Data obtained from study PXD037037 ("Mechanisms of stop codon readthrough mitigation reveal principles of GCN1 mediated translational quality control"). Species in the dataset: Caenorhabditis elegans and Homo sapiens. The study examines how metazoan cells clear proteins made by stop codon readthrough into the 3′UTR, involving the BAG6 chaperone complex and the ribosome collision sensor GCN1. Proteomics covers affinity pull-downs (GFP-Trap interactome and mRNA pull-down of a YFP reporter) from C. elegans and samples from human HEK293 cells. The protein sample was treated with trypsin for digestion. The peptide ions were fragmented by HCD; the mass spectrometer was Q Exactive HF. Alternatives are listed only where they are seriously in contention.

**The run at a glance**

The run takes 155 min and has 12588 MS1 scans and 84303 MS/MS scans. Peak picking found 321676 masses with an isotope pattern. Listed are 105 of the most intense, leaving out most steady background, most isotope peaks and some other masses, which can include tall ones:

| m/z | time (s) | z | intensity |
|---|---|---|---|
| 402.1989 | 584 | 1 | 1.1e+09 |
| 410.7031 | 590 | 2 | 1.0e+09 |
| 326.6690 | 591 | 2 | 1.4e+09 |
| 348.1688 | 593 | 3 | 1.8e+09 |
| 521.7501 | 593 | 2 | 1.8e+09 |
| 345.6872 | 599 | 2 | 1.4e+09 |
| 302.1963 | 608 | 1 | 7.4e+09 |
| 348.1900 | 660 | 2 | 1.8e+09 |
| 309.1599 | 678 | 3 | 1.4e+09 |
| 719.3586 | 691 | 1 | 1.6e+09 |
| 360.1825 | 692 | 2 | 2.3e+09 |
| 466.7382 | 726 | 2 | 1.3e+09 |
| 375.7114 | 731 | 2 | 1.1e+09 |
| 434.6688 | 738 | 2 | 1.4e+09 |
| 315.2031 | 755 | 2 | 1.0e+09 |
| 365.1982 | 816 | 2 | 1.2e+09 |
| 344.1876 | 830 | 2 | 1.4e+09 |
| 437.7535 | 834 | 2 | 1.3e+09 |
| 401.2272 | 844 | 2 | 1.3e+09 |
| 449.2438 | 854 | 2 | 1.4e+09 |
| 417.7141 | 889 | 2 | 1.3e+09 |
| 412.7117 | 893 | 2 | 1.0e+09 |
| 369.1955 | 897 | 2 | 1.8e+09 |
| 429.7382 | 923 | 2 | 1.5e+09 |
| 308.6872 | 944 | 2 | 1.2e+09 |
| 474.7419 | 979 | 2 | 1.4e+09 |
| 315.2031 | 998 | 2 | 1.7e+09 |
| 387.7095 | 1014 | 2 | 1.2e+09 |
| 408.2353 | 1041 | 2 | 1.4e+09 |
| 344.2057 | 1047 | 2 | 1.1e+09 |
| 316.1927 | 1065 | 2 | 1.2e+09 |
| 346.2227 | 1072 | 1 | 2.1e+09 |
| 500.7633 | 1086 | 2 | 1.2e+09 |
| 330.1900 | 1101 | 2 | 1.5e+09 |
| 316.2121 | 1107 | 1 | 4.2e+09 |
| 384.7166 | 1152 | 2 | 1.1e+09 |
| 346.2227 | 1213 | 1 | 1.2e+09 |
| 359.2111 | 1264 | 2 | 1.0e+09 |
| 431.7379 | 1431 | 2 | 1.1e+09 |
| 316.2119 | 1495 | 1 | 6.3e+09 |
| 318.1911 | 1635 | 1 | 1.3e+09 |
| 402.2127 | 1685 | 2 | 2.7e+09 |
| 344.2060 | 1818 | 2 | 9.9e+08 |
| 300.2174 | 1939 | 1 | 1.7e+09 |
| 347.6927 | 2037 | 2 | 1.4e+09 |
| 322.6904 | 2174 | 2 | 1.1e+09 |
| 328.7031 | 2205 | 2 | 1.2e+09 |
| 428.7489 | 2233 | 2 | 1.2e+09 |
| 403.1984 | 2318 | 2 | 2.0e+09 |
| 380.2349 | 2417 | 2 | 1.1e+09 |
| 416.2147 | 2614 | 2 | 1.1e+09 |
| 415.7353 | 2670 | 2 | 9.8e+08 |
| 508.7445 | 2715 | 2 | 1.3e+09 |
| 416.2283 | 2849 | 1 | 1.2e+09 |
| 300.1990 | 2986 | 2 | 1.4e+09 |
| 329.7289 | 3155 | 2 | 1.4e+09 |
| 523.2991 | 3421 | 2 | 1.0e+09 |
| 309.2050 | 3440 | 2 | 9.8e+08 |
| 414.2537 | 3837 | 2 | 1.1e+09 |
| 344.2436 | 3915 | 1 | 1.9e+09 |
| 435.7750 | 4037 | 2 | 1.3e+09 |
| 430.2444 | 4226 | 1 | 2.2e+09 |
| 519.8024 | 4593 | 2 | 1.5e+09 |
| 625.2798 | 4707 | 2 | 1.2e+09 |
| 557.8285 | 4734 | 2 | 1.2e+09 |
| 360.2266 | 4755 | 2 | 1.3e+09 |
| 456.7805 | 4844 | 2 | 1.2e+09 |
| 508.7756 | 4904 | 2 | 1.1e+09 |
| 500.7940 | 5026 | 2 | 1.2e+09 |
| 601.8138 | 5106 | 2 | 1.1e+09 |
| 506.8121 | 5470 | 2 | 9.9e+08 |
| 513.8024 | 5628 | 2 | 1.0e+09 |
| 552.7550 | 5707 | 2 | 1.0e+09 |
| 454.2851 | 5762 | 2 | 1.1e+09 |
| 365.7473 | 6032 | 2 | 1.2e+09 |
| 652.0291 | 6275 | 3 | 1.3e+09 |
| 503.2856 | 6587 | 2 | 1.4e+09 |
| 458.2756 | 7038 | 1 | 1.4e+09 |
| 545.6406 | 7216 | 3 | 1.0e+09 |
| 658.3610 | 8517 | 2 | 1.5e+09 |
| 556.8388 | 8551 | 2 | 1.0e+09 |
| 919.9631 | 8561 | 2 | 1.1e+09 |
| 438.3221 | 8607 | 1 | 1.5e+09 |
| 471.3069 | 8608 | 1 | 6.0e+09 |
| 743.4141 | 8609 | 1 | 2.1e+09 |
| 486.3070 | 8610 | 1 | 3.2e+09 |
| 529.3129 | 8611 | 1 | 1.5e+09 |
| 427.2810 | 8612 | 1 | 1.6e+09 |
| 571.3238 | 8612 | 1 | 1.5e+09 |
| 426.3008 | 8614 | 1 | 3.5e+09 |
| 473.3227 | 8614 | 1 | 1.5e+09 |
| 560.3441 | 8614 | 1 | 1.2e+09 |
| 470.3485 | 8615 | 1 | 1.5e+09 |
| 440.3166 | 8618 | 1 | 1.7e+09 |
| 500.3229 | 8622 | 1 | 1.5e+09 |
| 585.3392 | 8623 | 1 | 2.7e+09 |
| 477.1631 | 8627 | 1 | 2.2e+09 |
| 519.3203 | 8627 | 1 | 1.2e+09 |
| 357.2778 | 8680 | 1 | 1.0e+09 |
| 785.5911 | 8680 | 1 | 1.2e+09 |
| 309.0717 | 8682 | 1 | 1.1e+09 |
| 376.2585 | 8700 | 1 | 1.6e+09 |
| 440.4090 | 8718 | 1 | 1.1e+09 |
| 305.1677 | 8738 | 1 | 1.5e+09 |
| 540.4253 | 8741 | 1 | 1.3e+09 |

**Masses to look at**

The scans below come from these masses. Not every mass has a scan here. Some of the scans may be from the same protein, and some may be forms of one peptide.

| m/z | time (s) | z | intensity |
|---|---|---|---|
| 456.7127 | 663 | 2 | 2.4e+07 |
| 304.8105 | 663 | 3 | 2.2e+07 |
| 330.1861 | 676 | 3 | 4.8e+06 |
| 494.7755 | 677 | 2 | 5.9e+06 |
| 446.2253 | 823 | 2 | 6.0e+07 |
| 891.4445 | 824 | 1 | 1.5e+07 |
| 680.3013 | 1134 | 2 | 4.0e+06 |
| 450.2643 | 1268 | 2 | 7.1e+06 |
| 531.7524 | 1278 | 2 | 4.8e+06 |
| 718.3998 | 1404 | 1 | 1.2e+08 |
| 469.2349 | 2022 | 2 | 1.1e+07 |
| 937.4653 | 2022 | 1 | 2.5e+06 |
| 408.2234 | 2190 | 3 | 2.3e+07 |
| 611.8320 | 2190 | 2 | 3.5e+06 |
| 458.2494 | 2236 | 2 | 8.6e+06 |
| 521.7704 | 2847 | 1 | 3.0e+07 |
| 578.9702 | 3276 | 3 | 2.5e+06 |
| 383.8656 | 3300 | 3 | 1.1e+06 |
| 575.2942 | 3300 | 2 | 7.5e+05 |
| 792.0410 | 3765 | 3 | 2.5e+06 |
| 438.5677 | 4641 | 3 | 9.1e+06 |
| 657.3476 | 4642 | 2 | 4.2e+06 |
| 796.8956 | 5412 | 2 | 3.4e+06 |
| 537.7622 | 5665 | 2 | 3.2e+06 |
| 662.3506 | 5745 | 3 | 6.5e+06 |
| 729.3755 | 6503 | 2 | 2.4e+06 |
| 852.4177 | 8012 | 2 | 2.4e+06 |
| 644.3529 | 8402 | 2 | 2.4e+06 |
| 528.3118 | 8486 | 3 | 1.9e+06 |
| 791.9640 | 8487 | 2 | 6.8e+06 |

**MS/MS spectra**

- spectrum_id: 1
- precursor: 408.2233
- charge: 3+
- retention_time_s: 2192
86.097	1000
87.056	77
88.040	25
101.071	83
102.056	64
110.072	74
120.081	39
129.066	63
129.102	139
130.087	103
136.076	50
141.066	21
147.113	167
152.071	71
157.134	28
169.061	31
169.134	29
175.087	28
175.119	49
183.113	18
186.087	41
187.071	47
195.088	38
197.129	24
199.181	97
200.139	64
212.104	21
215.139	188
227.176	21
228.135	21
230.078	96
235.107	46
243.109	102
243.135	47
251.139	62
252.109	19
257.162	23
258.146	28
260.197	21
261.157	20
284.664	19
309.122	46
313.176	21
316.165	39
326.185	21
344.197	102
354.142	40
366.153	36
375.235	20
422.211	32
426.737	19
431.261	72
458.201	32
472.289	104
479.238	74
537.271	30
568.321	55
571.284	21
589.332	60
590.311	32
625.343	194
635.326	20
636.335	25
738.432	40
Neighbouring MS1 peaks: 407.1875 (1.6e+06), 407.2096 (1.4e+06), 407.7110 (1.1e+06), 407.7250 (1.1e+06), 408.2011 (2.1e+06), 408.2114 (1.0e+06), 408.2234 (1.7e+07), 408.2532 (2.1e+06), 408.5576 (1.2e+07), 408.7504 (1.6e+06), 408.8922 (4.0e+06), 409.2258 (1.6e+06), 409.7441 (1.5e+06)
Candidate: IEGANIGHGNIK, 99%
Source protein: Integrin alpha pat-2 (pat-2, P34446)
Labelled peaks:
imm(L/I)	86.097
imm(N)	87.056
internal-GA-CO	101.071
imm(E)	102.056
imm(H)	110.072
internal-GA	129.066
y1-H2O	129.102
y1-NH3	130.087
y1	147.113
internal-EG-H2O	169.061
internal-AN	186.087
internal-EG	187.071
internal-GH	195.088
internal-NI-CO	200.139
a2	215.139
internal-NI	228.135
internal-GAN	243.109
b2	243.135
internal-GHG	252.109
y2	260.197
y5^2+	284.664
y6^2+	313.176
internal-GHGN	366.153
y8^2+	426.737
y4	431.261
y5	568.321
y6	625.343
y7	738.432

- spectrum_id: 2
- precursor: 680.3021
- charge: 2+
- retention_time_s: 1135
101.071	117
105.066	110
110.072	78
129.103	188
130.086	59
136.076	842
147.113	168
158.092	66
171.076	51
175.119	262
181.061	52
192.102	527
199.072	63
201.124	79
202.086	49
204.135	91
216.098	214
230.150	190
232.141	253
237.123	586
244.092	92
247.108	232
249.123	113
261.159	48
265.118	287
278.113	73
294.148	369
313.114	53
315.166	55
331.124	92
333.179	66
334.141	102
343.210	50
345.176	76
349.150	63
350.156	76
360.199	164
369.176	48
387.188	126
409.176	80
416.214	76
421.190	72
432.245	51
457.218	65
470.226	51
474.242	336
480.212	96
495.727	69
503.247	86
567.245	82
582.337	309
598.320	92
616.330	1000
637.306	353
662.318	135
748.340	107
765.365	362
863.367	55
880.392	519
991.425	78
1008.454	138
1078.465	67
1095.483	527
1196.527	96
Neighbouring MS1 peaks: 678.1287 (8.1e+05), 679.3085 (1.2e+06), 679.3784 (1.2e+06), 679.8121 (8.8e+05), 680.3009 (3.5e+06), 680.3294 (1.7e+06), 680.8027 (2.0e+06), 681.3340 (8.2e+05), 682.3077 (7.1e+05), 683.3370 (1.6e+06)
Candidate: YTSQDQYNQGR, 99%
Source protein: Integrin alpha pat-2 (pat-2, P34446)
Labelled peaks:
imm(Q)	101.071
imm(Y)	136.076
y1-NH3	158.092
y1	175.119
internal-SQ	216.098
y2	232.141
a2	237.123
internal-QD	244.092
b2-H2O	247.108
b2	265.118
internal-YN	278.113
internal-SQD-H2O	313.114
internal-SQD	331.124
b3-H2O	334.141
y3	360.199
y4-NH3	457.218
y4	474.242
b4	480.212
y8-H2O^2+	495.727
y5	637.306
y6-NH3	748.340
y6	765.365
y7-NH3	863.367
y7	880.392
y8-NH3	991.425
y8	1008.454
y9-NH3	1078.465
y9	1095.483
y10	1196.527

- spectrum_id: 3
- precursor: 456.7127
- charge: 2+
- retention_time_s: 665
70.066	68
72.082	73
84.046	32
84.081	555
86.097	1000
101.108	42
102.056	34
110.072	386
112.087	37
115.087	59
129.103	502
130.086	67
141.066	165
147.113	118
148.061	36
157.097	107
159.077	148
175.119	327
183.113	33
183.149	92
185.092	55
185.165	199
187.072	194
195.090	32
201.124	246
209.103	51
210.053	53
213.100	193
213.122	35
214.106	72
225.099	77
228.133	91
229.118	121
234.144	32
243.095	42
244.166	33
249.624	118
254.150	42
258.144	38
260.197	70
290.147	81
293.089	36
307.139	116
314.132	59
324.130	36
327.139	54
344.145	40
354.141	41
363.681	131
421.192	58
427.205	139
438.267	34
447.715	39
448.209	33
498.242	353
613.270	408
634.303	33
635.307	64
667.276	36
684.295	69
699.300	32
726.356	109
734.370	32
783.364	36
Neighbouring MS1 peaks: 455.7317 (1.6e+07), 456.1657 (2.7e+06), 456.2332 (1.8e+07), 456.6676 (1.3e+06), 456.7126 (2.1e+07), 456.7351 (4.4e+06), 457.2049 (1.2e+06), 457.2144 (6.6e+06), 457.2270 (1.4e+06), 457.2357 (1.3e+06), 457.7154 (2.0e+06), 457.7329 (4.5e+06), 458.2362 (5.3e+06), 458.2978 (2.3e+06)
Candidate: ADLDAHDR, 99%
Source protein: Excitatory amino acid transporter (glt-1, Q10901)
Labelled peaks:
imm(L/I)	86.097
imm(H)	110.072
imm(R-NH3)	112.087
a2	159.077
y1	175.119
b2	187.072
internal-DL-CO	201.124
internal-AH	209.103
internal-DL	229.118
y4^2+	249.624
y2	290.147
y5^2+	307.139
internal-DAH	324.130
internal-DLD	344.145
y6^2+	363.681
y7^2+	421.192
y3	427.205
y4	498.242
y5	613.270
y6	726.356

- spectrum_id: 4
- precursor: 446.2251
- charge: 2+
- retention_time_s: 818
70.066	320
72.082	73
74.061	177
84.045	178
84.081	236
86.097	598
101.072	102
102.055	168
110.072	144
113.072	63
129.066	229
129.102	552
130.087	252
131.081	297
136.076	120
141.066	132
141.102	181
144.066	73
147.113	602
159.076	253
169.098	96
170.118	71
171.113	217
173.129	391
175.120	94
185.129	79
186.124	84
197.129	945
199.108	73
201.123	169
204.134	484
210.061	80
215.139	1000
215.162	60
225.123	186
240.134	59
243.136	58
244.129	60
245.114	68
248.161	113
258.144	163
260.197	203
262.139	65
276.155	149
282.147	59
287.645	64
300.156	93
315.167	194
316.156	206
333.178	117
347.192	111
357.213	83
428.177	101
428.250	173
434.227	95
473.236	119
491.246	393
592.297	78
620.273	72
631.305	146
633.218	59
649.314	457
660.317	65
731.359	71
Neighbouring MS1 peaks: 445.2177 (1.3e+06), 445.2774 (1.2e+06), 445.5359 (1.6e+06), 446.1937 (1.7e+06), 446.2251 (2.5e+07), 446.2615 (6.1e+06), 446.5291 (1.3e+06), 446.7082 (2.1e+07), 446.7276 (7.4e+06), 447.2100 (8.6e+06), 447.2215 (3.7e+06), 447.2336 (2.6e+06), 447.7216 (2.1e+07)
Candidate: EIGTGTEGK, 99%
Source protein: Excitatory amino acid transporter (glt-1, Q10901)
Labelled peaks:
imm(T)	74.061
imm(E-H2O)	84.045
imm(K-NH3)	84.081
imm(L/I)	86.097
a1	102.055
y1-H2O	129.102
y1-NH3	130.087
internal-GT-CO	131.081
internal-GT-H2O	141.066
y1	147.113
internal-GT	159.076
internal-IG	171.113
y2-H2O	186.124
y2	204.134
a2	215.139
b2-H2O	225.123
b2	243.136
b3-H2O	282.147
y6-H2O^2+	287.645
b3	300.156
y3-H2O	315.167
y3-NH3	316.156
y3	333.178
y4	434.227
y5-H2O	473.236
y5	491.246
y6	592.297
y7-H2O	631.305
y7	649.314

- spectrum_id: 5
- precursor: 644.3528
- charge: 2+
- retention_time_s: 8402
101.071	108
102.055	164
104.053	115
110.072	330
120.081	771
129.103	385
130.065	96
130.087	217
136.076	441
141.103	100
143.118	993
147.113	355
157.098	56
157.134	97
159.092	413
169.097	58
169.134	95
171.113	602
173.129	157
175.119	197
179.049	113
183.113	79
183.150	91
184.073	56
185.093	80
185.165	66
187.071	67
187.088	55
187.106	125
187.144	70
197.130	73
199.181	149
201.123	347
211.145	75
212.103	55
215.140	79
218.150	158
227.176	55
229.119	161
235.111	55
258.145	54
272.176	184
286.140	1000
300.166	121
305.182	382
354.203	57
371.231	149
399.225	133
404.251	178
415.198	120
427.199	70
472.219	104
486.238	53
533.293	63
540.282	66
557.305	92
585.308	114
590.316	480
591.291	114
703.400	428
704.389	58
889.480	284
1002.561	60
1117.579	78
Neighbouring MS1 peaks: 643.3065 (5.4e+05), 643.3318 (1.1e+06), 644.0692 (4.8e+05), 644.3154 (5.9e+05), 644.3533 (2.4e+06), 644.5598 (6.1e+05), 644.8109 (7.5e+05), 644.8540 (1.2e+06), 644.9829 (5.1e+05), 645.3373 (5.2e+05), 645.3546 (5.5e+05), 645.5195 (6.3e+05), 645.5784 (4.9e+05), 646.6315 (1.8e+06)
Candidate: GIDLWIGEVSAK, 99%
Source protein: N-terminal acetyltransferase B complex subunit NAA25 homolog (cra-1, Q21986)
Labelled peaks:
imm(E)	102.055
y1-H2O	129.103
y1-NH3	130.087
a2	143.118
y1	147.113
imm(W)	159.092
internal-VS-H2O	169.097
b2	171.113
internal-GE	187.071
internal-VS	187.106
y2-NH3	201.123
y2	218.150
internal-ID	229.119
a3	258.145
b3	286.140
y3	305.182
a4	371.231
b4	399.225
y4	404.251
internal-DLW	415.198
internal-WIGE	486.238
y5	533.293
a5	557.305
b5	585.308
y6	590.316
y7	703.400
y8	889.480
y9	1002.561

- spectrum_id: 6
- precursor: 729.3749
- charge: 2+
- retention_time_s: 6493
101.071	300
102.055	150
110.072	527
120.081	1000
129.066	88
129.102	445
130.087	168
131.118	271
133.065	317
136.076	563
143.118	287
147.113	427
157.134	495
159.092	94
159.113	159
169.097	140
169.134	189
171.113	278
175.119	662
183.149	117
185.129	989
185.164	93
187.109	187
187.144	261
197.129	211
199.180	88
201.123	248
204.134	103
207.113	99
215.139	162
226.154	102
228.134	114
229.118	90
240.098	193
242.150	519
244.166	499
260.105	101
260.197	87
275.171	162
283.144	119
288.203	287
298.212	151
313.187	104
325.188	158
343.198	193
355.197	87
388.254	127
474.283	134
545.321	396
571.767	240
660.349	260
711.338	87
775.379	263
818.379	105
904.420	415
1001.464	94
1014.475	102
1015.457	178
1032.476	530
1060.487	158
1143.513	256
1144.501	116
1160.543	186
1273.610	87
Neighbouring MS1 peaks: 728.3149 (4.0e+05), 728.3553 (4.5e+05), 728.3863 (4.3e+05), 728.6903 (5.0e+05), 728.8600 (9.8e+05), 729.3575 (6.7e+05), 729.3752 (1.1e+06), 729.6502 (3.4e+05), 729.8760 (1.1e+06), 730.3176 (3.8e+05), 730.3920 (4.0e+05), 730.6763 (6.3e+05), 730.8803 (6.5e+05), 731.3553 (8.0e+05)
Candidate: LALQQEDDAWIR, 99%
Source protein: Large ribosomal subunit protein mL40 (mrpl-40, Q9TZ90)
Labelled peaks:
imm(Q)	101.071
imm(E)	102.055
a2	157.134
imm(W)	159.092
y1	175.119
b2	185.129
y2	288.203
b3	298.212
internal-ALQ	313.187
y3	474.283
y4	545.321
y9-H2O^2+	571.767
y5	660.349
y6	775.379
y7	904.420
y8-H2O	1014.475
y8-NH3	1015.457
y8	1032.476
y9-NH3	1143.513
y9	1160.543
y10	1273.610

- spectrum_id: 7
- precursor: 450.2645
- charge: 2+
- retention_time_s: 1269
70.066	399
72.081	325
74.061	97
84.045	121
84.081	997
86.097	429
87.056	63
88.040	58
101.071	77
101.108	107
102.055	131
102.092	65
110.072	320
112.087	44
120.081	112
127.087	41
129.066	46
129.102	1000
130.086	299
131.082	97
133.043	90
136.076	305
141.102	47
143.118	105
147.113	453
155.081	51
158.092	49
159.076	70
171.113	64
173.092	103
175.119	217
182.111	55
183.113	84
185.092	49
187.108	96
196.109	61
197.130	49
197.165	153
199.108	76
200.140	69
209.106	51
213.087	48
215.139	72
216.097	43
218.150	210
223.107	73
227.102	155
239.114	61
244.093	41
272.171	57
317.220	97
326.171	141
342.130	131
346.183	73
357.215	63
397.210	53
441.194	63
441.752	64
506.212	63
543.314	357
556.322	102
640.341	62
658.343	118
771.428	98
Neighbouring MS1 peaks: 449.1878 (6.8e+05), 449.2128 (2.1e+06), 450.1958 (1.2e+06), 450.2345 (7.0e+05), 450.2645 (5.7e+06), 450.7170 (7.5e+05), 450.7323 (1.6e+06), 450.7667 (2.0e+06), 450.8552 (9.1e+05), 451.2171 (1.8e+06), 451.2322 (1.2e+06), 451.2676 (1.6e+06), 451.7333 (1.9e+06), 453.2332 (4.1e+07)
Candidate: KIDPEVAK, 90%
Source protein: Large ribosomal subunit protein mL40 (mrpl-40, Q9TZ90)
Labelled peaks:
imm(P)	70.066
imm(V)	72.081
imm(E-H2O)	84.045
imm(K-NH3)	84.081
imm(L/I)	86.097
imm(D)	88.040
a1	101.108
imm(E)	102.055
y1-H2O	129.102
y1-NH3	130.086
y1	147.113
y2-H2O	200.140
y2	218.150
y3	317.220
internal-IDP	326.171
internal-DPE	342.130
b3	357.215
internal-PEVA	397.210
p-NH3^2+	441.752
y5	543.314
y6	658.343
y7	771.428

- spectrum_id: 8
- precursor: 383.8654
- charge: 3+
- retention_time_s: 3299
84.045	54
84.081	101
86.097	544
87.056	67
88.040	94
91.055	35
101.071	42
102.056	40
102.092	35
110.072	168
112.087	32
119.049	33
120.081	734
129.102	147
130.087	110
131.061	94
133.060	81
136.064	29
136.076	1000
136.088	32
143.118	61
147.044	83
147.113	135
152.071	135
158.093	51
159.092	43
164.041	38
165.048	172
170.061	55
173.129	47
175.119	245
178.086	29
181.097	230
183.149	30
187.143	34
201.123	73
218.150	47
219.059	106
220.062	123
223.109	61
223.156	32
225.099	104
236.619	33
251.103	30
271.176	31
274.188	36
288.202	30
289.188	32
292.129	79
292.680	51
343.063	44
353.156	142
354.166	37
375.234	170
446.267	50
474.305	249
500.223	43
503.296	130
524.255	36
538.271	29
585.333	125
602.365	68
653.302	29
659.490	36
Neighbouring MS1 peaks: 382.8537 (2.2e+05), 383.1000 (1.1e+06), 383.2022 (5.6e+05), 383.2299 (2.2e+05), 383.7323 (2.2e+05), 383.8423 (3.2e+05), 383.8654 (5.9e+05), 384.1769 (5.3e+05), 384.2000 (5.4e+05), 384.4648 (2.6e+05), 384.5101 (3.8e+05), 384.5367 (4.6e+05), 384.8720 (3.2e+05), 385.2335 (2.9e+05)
Candidate: SHQFFGATVR, 99%
Source protein: Integrin alpha pat-2 (pat-2, P34446)
Labelled peaks:
imm(Q-NH3)	84.045
imm(Q)	101.071
imm(H)	110.072
imm(R-NH3)	112.087
imm(F)	120.081
y1-NH3	158.093
y1	175.119
b2	225.099
y2	274.188
b3	353.156
y3	375.234
y4	446.267
b4	500.223
y5	503.296

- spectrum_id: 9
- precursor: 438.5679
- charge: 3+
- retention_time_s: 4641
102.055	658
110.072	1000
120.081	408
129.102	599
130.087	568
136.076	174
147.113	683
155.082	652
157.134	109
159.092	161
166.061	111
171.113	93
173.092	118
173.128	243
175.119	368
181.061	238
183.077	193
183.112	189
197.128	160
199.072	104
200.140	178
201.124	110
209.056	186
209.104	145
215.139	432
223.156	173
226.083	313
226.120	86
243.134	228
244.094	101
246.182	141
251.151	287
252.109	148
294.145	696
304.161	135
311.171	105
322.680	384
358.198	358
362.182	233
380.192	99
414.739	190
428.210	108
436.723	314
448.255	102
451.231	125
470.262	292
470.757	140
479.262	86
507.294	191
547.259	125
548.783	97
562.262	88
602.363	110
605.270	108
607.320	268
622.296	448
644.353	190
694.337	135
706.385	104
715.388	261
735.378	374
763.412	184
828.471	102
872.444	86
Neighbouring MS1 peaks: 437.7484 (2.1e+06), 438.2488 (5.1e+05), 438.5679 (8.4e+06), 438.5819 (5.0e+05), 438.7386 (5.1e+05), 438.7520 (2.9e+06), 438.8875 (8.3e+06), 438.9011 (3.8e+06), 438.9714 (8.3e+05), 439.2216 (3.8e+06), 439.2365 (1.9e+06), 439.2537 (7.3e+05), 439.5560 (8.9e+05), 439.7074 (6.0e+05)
Candidate: ENIELAHNFVK, 99%
Source protein: N-terminal acetyltransferase B complex subunit NAA25 homolog (cra-1, Q21986)
Labelled peaks:
a1	102.055
imm(H)	110.072
imm(F)	120.081
y1-H2O	129.102
y1-NH3	130.087
y1	147.113
y3^2+	197.128
b2-H2O	226.083
b2	244.094
y2	246.182
y5^2+	322.680
y6^2+	358.198
y7^2+	414.739
internal-NIEL	470.262
y8^2+	479.262
y4	507.294
y5	644.353
y6	715.388
y7	828.471
Another precursor seems to contribute: EAEIHLGNFER/3 at m/z 438.89, with y1 175.119, y2 304.161, y3 451.231, y5 622.296, y6 735.378, y7 872.444

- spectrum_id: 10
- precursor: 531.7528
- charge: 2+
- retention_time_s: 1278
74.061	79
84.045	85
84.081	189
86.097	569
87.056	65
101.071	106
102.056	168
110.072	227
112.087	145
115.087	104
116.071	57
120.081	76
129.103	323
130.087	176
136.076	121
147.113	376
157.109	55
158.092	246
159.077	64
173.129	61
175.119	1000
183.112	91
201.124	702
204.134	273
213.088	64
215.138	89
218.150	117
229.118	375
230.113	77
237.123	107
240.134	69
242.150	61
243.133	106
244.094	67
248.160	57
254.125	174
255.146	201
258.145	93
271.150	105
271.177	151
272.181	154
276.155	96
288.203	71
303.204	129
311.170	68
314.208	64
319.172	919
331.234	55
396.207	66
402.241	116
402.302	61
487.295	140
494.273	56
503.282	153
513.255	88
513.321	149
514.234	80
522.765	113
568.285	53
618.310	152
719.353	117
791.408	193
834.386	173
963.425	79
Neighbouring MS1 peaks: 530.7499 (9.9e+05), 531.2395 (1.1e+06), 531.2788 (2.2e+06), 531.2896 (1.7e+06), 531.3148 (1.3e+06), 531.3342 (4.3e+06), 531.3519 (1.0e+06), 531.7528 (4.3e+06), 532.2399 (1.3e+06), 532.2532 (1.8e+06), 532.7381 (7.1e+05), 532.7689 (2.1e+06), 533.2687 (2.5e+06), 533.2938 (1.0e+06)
Candidate: VEDTN[+0.9840]GGIEK, 99%
Source protein: WD_REPEATS_REGION domain-containing protein (pwp-1, Q9NAQ2)
Labelled peaks:
imm(T)	74.061
imm(E-H2O)	84.045
imm(K-NH3)	84.081
imm(L/I)	86.097
imm(E)	102.056
y1-H2O	129.103
y1-NH3	130.087
y1	147.113
a2	201.124
b2	229.118
y2-H2O	258.145
y2	276.155
y5	503.282
y6	618.310
y7	719.353
y8	834.386
y9	963.425

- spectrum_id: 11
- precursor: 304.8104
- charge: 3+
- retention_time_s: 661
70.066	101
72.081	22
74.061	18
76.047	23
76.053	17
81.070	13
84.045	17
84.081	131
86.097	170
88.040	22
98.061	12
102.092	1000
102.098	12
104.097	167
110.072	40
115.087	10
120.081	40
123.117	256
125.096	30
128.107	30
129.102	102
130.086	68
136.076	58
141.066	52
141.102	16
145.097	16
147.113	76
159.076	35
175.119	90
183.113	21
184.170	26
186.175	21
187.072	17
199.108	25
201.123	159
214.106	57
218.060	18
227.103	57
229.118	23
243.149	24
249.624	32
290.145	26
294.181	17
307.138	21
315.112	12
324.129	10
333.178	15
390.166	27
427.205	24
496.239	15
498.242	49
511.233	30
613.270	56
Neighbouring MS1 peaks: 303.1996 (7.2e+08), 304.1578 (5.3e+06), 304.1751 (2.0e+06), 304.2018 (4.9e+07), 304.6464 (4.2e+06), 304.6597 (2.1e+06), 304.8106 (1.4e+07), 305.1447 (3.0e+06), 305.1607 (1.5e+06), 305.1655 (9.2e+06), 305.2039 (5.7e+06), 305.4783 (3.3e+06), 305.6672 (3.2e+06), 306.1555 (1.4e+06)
Same neutral mass as scan 3, in a different charge state and at about the same time. The peaks in common include scan 3's b2, y1, y2, y3, y4, y4^2+, y5 and y5^2+.
Candidate: ADLDAHDR, 99%
Source protein: Excitatory amino acid transporter (glt-1, Q10901)
Labelled peaks:
imm(L/I)	86.097
imm(D)	88.040
imm(H)	110.072
a2	159.076
y1	175.119
b2	187.072
y3^2+	214.106
y4^2+	249.624
y2	290.145
y5^2+	307.138
y3	427.205
y4	498.242
y5	613.270

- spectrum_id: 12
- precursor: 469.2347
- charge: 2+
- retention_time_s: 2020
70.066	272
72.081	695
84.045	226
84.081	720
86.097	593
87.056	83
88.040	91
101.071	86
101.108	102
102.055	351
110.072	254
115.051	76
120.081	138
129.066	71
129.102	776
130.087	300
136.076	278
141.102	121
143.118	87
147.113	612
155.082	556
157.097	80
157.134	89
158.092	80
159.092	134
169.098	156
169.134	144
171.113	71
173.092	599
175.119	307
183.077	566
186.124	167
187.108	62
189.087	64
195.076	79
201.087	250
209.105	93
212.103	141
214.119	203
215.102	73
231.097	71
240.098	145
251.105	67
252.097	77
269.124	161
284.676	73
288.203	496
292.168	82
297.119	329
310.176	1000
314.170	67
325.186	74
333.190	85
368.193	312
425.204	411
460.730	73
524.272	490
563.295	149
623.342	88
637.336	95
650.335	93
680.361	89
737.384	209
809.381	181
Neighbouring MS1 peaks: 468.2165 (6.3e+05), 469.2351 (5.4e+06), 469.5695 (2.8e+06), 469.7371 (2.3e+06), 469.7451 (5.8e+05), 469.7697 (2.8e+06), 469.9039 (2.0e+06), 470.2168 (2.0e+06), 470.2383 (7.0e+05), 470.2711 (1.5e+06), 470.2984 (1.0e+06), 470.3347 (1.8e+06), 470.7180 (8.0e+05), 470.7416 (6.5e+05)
Candidate: EAGGVVDYK, 99%
Source protein: Integrin alpha pat-2 (pat-2, P34446)
Labelled peaks:
imm(V)	72.081
imm(E-H2O)	84.045
imm(K-NH3)	84.081
internal-GG-CO	87.056
imm(D)	88.040
internal-AG-CO	101.071
imm(K)	101.108
a1	102.055
internal-GG	115.051
internal-AG	129.066
y1-H2O	129.102
y1-NH3	130.087
imm(Y)	136.076
y1	147.113
internal-GV	157.097
a2	173.092
b2-H2O	183.077
internal-VD-CO	187.108
b2	201.087
internal-GGV	214.119
internal-VD	215.102
b3-H2O	240.098
y2-H2O	292.168
b4-H2O	297.119
y2	310.176
internal-VVD	314.170
y3	425.204
y4	524.272
y5	623.342
y6	680.361
y7	737.384

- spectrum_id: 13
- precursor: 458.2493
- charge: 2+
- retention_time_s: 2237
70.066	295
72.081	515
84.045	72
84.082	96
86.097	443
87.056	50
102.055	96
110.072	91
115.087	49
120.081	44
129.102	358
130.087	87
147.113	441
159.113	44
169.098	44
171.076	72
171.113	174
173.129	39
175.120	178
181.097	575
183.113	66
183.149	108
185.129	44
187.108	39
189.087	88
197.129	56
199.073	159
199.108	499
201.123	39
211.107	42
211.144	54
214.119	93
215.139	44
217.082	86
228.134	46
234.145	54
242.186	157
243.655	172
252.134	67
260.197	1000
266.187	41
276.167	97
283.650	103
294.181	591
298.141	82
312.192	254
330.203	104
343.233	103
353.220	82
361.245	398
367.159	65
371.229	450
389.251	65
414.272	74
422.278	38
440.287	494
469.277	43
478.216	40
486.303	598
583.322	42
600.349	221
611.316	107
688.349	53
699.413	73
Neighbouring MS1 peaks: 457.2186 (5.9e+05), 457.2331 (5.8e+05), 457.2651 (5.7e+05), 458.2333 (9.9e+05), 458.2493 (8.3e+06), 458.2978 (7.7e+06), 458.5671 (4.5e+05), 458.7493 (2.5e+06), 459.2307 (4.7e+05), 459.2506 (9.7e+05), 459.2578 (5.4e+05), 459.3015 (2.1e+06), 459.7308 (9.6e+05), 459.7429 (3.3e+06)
Candidate: ESVNPITR, 99%
Source protein: DUF1080 domain-containing protein (pqn-52, H2L044)
Labelled peaks:
imm(P)	70.066
imm(V)	72.081
imm(E-H2O)	84.045
imm(L/I)	86.097
imm(N)	87.056
a1	102.055
y1	175.120
a2	189.087
b2-H2O	199.073
b2	217.082
y4^2+	243.655
y2	276.167
internal-PIT-H2O	294.181
b3-H2O	298.141
internal-PIT	312.192
y3	389.251
y4-NH3	469.277
y4	486.303
y5-NH3	583.322
y5	600.349
y6	699.413

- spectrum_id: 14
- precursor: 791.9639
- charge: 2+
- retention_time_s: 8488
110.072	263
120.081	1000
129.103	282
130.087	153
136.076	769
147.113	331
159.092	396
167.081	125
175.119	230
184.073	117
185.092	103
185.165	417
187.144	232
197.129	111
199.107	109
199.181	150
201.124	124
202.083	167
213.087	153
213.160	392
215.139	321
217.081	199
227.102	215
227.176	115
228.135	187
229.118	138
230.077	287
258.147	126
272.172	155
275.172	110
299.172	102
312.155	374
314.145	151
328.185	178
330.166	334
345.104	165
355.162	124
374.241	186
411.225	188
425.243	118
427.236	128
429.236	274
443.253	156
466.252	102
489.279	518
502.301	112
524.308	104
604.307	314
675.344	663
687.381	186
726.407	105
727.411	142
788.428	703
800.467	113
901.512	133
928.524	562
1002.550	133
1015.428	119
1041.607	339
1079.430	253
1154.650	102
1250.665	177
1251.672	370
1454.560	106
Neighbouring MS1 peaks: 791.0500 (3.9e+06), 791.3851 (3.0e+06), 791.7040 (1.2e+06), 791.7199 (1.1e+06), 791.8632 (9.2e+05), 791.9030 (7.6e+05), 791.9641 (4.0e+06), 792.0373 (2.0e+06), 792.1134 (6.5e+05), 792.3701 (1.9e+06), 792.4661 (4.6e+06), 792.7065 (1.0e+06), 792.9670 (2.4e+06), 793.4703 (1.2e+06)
Candidate: VLDTLLGAINAQVQK, 99%
Source protein: MOG interacting and ectopic P-granules protein 1 (mep-1, Q21502)
Labelled peaks:
y1-H2O	129.103
y1-NH3	130.087
y1	147.113
a2	185.165
b2	213.160
y2-NH3	258.147
y2	275.172
internal-AIN	299.172
internal-LDT-H2O	312.155
internal-NAQ	314.145
b3	328.185
internal-LDT	330.166
y3	374.241
b4-H2O	411.225
b4	429.236
internal-LDTL	443.253
y4	502.301
b5-H2O	524.308
y6	687.381
y7	800.467
y9	928.524
y10	1041.607

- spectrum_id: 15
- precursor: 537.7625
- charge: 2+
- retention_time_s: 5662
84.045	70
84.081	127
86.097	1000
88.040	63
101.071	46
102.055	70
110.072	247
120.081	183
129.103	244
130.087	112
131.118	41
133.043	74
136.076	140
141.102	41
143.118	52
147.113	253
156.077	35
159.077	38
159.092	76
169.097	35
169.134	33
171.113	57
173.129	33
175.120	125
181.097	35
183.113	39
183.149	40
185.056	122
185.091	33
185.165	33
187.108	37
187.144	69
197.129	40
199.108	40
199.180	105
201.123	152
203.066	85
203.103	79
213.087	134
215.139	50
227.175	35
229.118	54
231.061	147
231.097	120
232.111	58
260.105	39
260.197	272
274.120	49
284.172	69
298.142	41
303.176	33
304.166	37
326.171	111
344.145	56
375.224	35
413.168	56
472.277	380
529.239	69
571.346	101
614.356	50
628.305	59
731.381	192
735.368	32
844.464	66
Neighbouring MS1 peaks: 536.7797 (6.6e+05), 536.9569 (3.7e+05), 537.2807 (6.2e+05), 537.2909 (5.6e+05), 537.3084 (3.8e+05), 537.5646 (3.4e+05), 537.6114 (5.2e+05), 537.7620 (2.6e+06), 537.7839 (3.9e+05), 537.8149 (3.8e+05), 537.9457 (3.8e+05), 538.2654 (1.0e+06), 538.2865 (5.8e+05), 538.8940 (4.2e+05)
Candidate: DDLC[+57.0215]VPDLK, 99%
Source protein: Integrin alpha pat-2 (pat-2, P34446)
Labelled peaks:
imm(K-NH3)	84.081
imm(L/I)	86.097
a1	88.040
y1-H2O	129.103
y1-NH3	130.087
imm(C(cam))	133.043
y1	147.113
internal-VP-CO	169.134
internal-PD-CO	185.091
internal-VP	197.129
internal-DL-CO	201.123
a2	203.066
internal-PD	213.087
internal-DL	229.118
b2	231.061
internal-C[+57.0215]V-CO	232.111
internal-C[+57.0215]V	260.105
y2	260.197
internal-PDL	326.171
b3	344.145
y3	375.224
y4	472.277
y5	571.346
y6	731.381
y7	844.464

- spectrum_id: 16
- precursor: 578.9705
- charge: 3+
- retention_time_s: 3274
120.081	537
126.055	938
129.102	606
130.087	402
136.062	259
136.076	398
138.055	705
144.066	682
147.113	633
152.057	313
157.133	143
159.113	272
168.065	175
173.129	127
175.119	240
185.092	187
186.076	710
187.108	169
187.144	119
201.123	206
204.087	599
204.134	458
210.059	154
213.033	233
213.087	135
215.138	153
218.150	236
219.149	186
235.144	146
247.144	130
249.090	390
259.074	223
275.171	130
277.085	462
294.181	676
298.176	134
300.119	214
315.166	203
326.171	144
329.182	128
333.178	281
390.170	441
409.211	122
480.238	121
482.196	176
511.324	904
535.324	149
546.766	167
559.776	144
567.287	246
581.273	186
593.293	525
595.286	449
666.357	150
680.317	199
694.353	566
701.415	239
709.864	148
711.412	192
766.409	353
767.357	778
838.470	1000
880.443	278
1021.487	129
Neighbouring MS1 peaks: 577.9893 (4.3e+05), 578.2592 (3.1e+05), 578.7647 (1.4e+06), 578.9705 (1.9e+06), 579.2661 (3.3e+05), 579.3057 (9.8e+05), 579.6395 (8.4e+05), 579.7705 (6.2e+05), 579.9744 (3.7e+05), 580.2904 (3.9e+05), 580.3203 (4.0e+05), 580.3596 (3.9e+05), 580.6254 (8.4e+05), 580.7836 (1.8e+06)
Candidate: ITNEHVPTEPPVAK plus O-linked sugar of composition HexNAc1 (+203.079 Da), site not determined, 90%
Source protein: Integrin alpha pat-2 (pat-2, P34446)
Labelled peaks:
y1-H2O	129.102
y1-NH3	130.087
HexNAc fragment	138.055
HexNAc fragment	144.066
y1	147.113
y3^2+	159.113
HexNAc-2H2O	168.065
HexNAc-H2O	186.076
a2	187.144
y2-NH3	201.123
HexNAc	204.087
b2	215.138
y2	218.150
internal-PPV	294.181
internal-VPT	298.176
b3	329.182
internal-TNEH	482.196
y5	511.324
b10^2+	559.776
a5	567.287
b5	595.286
a6	666.357
b6	694.353
y13^2+	709.864
Y0^2+	766.409
y8	838.470
b9	1021.487

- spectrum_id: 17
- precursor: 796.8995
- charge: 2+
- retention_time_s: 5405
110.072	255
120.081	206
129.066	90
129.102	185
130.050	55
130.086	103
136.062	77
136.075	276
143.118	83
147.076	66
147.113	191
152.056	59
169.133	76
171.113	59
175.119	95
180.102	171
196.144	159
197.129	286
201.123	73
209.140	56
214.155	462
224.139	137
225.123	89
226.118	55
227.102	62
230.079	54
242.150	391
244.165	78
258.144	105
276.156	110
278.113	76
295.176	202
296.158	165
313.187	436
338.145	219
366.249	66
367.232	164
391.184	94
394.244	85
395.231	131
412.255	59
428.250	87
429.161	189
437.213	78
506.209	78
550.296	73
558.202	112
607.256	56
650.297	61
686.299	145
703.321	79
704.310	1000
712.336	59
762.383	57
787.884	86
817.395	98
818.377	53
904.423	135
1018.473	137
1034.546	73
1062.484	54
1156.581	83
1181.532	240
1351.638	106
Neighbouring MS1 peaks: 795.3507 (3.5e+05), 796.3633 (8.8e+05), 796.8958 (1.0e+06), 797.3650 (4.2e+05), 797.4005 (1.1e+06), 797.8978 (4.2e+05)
Candidate: QLAVYNSLPTDDEK, 99%
Source protein: Excitatory amino acid transporter (glt-1, Q10901)
Labelled peaks:
y1-H2O	129.102
y1-NH3	130.086
imm(Y)	136.075
internal-AV-CO	143.118
y1	147.113
internal-AV	171.113
internal-SL	201.123
a2	214.155
b2-H2O	224.139
b2-NH3	225.123
b2	242.150
y2-H2O	258.144
y2	276.156
internal-YN	278.113
b3-H2O	295.176
b3-NH3	296.158
b3	313.187
y3	391.184
b4-H2O	394.244
b4-NH3	395.231
b4	412.255
internal-PTDD	429.161
y4	506.209
internal-PTDDE	558.202
y5	607.256
y6-H2O	686.299
y6	704.310
p-H2O^2+	787.884
y7	817.395
y8	904.423
y9	1018.473
y10	1181.532
y12	1351.638

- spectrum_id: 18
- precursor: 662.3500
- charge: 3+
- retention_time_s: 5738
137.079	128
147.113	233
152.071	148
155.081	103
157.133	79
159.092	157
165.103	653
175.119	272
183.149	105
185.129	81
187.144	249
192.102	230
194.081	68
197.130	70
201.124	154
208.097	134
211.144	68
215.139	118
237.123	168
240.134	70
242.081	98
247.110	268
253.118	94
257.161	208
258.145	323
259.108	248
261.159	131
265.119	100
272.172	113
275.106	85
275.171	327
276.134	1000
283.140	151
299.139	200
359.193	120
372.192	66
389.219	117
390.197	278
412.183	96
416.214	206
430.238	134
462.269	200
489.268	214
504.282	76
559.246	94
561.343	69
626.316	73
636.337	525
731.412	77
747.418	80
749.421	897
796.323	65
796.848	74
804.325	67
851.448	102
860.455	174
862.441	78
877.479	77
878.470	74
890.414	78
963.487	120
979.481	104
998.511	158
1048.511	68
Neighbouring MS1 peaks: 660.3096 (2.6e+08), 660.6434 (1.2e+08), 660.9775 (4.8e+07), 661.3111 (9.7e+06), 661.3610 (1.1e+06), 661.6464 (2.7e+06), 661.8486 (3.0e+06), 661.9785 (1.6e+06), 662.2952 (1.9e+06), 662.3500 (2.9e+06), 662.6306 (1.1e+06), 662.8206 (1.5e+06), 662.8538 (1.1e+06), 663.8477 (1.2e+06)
Candidate: no peptide assigned

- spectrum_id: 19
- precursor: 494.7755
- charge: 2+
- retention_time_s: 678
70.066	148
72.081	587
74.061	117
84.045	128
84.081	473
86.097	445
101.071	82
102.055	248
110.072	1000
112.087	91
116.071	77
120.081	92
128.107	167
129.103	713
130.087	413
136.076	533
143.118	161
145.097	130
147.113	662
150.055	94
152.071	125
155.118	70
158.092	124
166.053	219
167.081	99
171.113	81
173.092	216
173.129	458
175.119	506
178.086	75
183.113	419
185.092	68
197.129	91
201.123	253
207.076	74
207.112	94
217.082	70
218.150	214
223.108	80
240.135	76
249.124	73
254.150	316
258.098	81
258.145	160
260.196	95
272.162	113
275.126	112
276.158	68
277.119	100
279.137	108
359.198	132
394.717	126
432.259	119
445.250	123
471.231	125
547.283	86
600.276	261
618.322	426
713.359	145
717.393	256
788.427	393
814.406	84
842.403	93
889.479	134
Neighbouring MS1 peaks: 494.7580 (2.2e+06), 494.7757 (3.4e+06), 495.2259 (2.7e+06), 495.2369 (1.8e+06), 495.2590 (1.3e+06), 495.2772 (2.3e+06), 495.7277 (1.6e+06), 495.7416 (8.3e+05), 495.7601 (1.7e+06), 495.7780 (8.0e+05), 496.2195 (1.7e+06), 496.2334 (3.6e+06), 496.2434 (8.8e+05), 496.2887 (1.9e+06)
Candidate: VTAVADREK, 99%
Source protein: Integrin alpha pat-2 (pat-2, P34446)
Labelled peaks:
imm(V)	72.081
imm(T)	74.061
imm(E-H2O)	84.045
imm(K-NH3)	84.081
imm(E)	102.055
imm(R-NH3)	112.087
y1-H2O	129.103
y1-NH3	130.087
y1	147.113
a2	173.129
b2-H2O	183.113
b2	201.123
b3-H2O	254.150
y2-H2O	258.145
b3	272.162
y2	276.158
y6^2+	359.198
y7^2+	394.717
y3	432.259
y4	547.283
y5	618.322
y6	717.393
y7	788.427
y8	889.479

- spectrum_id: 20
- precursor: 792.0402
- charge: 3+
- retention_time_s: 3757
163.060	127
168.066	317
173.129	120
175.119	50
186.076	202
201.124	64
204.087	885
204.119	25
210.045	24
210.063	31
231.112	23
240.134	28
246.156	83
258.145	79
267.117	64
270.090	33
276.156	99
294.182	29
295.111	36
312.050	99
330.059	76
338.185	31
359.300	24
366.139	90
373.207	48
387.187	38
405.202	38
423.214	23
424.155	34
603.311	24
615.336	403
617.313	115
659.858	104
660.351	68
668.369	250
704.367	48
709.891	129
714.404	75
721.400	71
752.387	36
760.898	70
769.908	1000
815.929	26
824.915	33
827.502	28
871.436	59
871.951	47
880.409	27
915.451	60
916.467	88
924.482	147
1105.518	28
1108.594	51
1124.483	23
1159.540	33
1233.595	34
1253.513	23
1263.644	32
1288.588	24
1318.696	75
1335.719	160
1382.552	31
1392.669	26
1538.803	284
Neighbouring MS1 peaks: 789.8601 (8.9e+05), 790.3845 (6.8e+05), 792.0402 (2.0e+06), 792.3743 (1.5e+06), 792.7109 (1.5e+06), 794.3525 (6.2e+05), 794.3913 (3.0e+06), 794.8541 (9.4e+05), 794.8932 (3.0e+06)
Candidate: LNGSHLVPIEEK with an N-glycan of about 1038 Da, composition not settled, 90%
Source protein: Integrin alpha pat-2 (pat-2, P34446)
Labelled peaks:
HexNAc-2H2O	168.066
HexNAc-H2O	186.076
HexNAc	204.087
y2-H2O	258.145
y2	276.156
internal-SHL	338.185
HexHexNAc	366.139
y3-H2O	387.187
y3	405.202
y11-NH3^2+	603.311
y5	615.336
Y0^2+	668.369
b7-NH3	704.367
y6	714.404
b7	721.400
Y1^2+	769.908
y10	1108.594
Y0	1335.719
Y1	1538.803

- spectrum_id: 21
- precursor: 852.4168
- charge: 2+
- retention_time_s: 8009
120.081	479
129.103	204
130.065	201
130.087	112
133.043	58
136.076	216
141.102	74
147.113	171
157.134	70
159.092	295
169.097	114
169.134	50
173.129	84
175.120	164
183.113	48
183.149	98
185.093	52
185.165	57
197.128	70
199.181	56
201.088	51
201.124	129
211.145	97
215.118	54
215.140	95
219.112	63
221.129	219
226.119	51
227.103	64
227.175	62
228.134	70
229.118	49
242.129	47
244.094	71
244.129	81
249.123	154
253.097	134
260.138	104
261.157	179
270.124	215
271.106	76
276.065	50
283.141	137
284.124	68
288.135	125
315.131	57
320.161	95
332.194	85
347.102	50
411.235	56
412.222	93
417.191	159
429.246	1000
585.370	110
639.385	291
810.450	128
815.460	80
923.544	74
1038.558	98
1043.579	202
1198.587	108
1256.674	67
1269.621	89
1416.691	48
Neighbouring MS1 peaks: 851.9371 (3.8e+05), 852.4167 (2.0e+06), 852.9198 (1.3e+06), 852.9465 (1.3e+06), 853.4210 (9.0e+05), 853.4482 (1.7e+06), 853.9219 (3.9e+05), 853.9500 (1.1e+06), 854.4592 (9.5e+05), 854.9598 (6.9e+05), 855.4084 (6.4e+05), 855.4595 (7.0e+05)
Candidate: WTFAC[+57.0215]DLGNPLPANK, 99%
Source protein: Integrin alpha pat-2 (pat-2, P34446)
Labelled peaks:
imm(F)	120.081
y1-H2O	129.103
y1-NH3	130.087
imm(C(cam))	133.043
internal-PA-CO	141.102
y1	147.113
imm(W)	159.092
internal-PA	169.097
internal-PL-CO	183.149
internal-DL-CO	201.124
internal-PL	211.145
internal-FA	219.112
internal-DL	229.118
y2-NH3	244.129
a2	260.138
y2	261.157
b2-H2O	270.124
internal-C[+57.0215]D	276.065
internal-PAN	283.141
b2	288.135
y3	332.194
internal-AC[+57.0215]D	347.102
y4-H2O	411.235
y4-NH3	412.222
b3-H2O	417.191
y4	429.246
y6	639.385
y8	810.450
y10	1038.558
y11	1198.587
y12	1269.621
y13	1416.691
Another precursor seems to contribute: TFAENVDLTEPILSR/2 at m/z 852.95, with y1 175.120, b2 249.123, b3 320.161, y5 585.370, y7 815.460, y9 1043.579

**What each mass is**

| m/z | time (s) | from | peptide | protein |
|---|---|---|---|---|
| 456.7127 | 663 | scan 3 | ADLDAHDR | glt-1 |
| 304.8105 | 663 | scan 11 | ADLDAHDR | glt-1 |
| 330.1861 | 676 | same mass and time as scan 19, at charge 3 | VTAVADREK | pat-2 |
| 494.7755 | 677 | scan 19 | VTAVADREK | pat-2 |
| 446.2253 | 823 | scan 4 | EIGTGTEGK | glt-1 |
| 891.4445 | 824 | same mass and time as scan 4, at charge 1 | EIGTGTEGK | glt-1 |
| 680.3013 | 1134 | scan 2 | YTSQDQYNQGR | pat-2 |
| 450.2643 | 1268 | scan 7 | KIDPEVAK | mrpl-40 |
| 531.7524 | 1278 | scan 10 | VEDTN[+0.9840]GGIEK | pwp-1 |
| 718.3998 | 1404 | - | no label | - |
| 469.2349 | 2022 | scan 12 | EAGGVVDYK | pat-2 |
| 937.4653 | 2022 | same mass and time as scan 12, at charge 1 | EAGGVVDYK | pat-2 |
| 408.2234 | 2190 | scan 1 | IEGANIGHGNIK | pat-2 |
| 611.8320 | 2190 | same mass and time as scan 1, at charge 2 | IEGANIGHGNIK | pat-2 |
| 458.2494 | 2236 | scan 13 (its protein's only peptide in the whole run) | ESVNPITR | pqn-52 (rests on one peptide) |
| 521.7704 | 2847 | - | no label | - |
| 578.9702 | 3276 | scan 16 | ITNEHVPTEPPVAK and O-linked sugar of composition HexNAc1 (+203.079 Da), position not fixed by the fragments | pat-2 |
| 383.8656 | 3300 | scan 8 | SHQFFGATVR | pat-2 |
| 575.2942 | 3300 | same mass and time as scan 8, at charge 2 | SHQFFGATVR | pat-2 |
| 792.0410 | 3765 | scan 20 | LNGSHLVPIEEK, glycosylated (about 1038 Da of glycan, composition uncertain) | pat-2 |
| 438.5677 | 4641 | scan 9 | ENIELAHNFVK | cra-1 |
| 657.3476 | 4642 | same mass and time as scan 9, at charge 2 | ENIELAHNFVK | cra-1 |
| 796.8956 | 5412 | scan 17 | QLAVYNSLPTDDEK | glt-1 |
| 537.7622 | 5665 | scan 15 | DDLC[+57.0215]VPDLK | pat-2 |
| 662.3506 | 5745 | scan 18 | no label | - |
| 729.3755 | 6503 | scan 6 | LALQQEDDAWIR | mrpl-40 |
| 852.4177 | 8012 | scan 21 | WTFAC[+57.0215]DLGNPLPANK | pat-2 |
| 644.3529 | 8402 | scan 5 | GIDLWIGEVSAK | cra-1 |
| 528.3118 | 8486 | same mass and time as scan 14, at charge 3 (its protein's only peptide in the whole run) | VLDTLLGAINAQVQK | mep-1 (rests on one peptide) |
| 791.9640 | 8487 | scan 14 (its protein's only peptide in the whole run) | VLDTLLGAINAQVQK | mep-1 (rests on one peptide) |

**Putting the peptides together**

- Scans 1, 2, 8, 12, 15, 16, 19, 20 and 21: 9 peptides of Integrin alpha pat-2 (pat-2, P34446). These scans cover residues 107-128, 427-438, 649-666, 734-748, 900-913, 1051-1059 and 1211-1221 of its 1226 residues.
- Scans 3, 4, 11 and 17: 3 peptides of Excitatory amino acid transporter (glt-1, Q10901). These scans cover residues 126-134, 462-469 and 487-500 of its 503 residues.
- Scans 5 and 9: 2 peptides of N-terminal acetyltransferase B complex subunit NAA25 homolog (cra-1, Q21986). These scans cover residues 285-295 and 385-396 of its 958 residues.
- Scans 6 and 7: 2 peptides of Large ribosomal subunit protein mL40 (mrpl-40, Q9TZ90). These scans cover residues 37-44 and 114-125 of its 189 residues.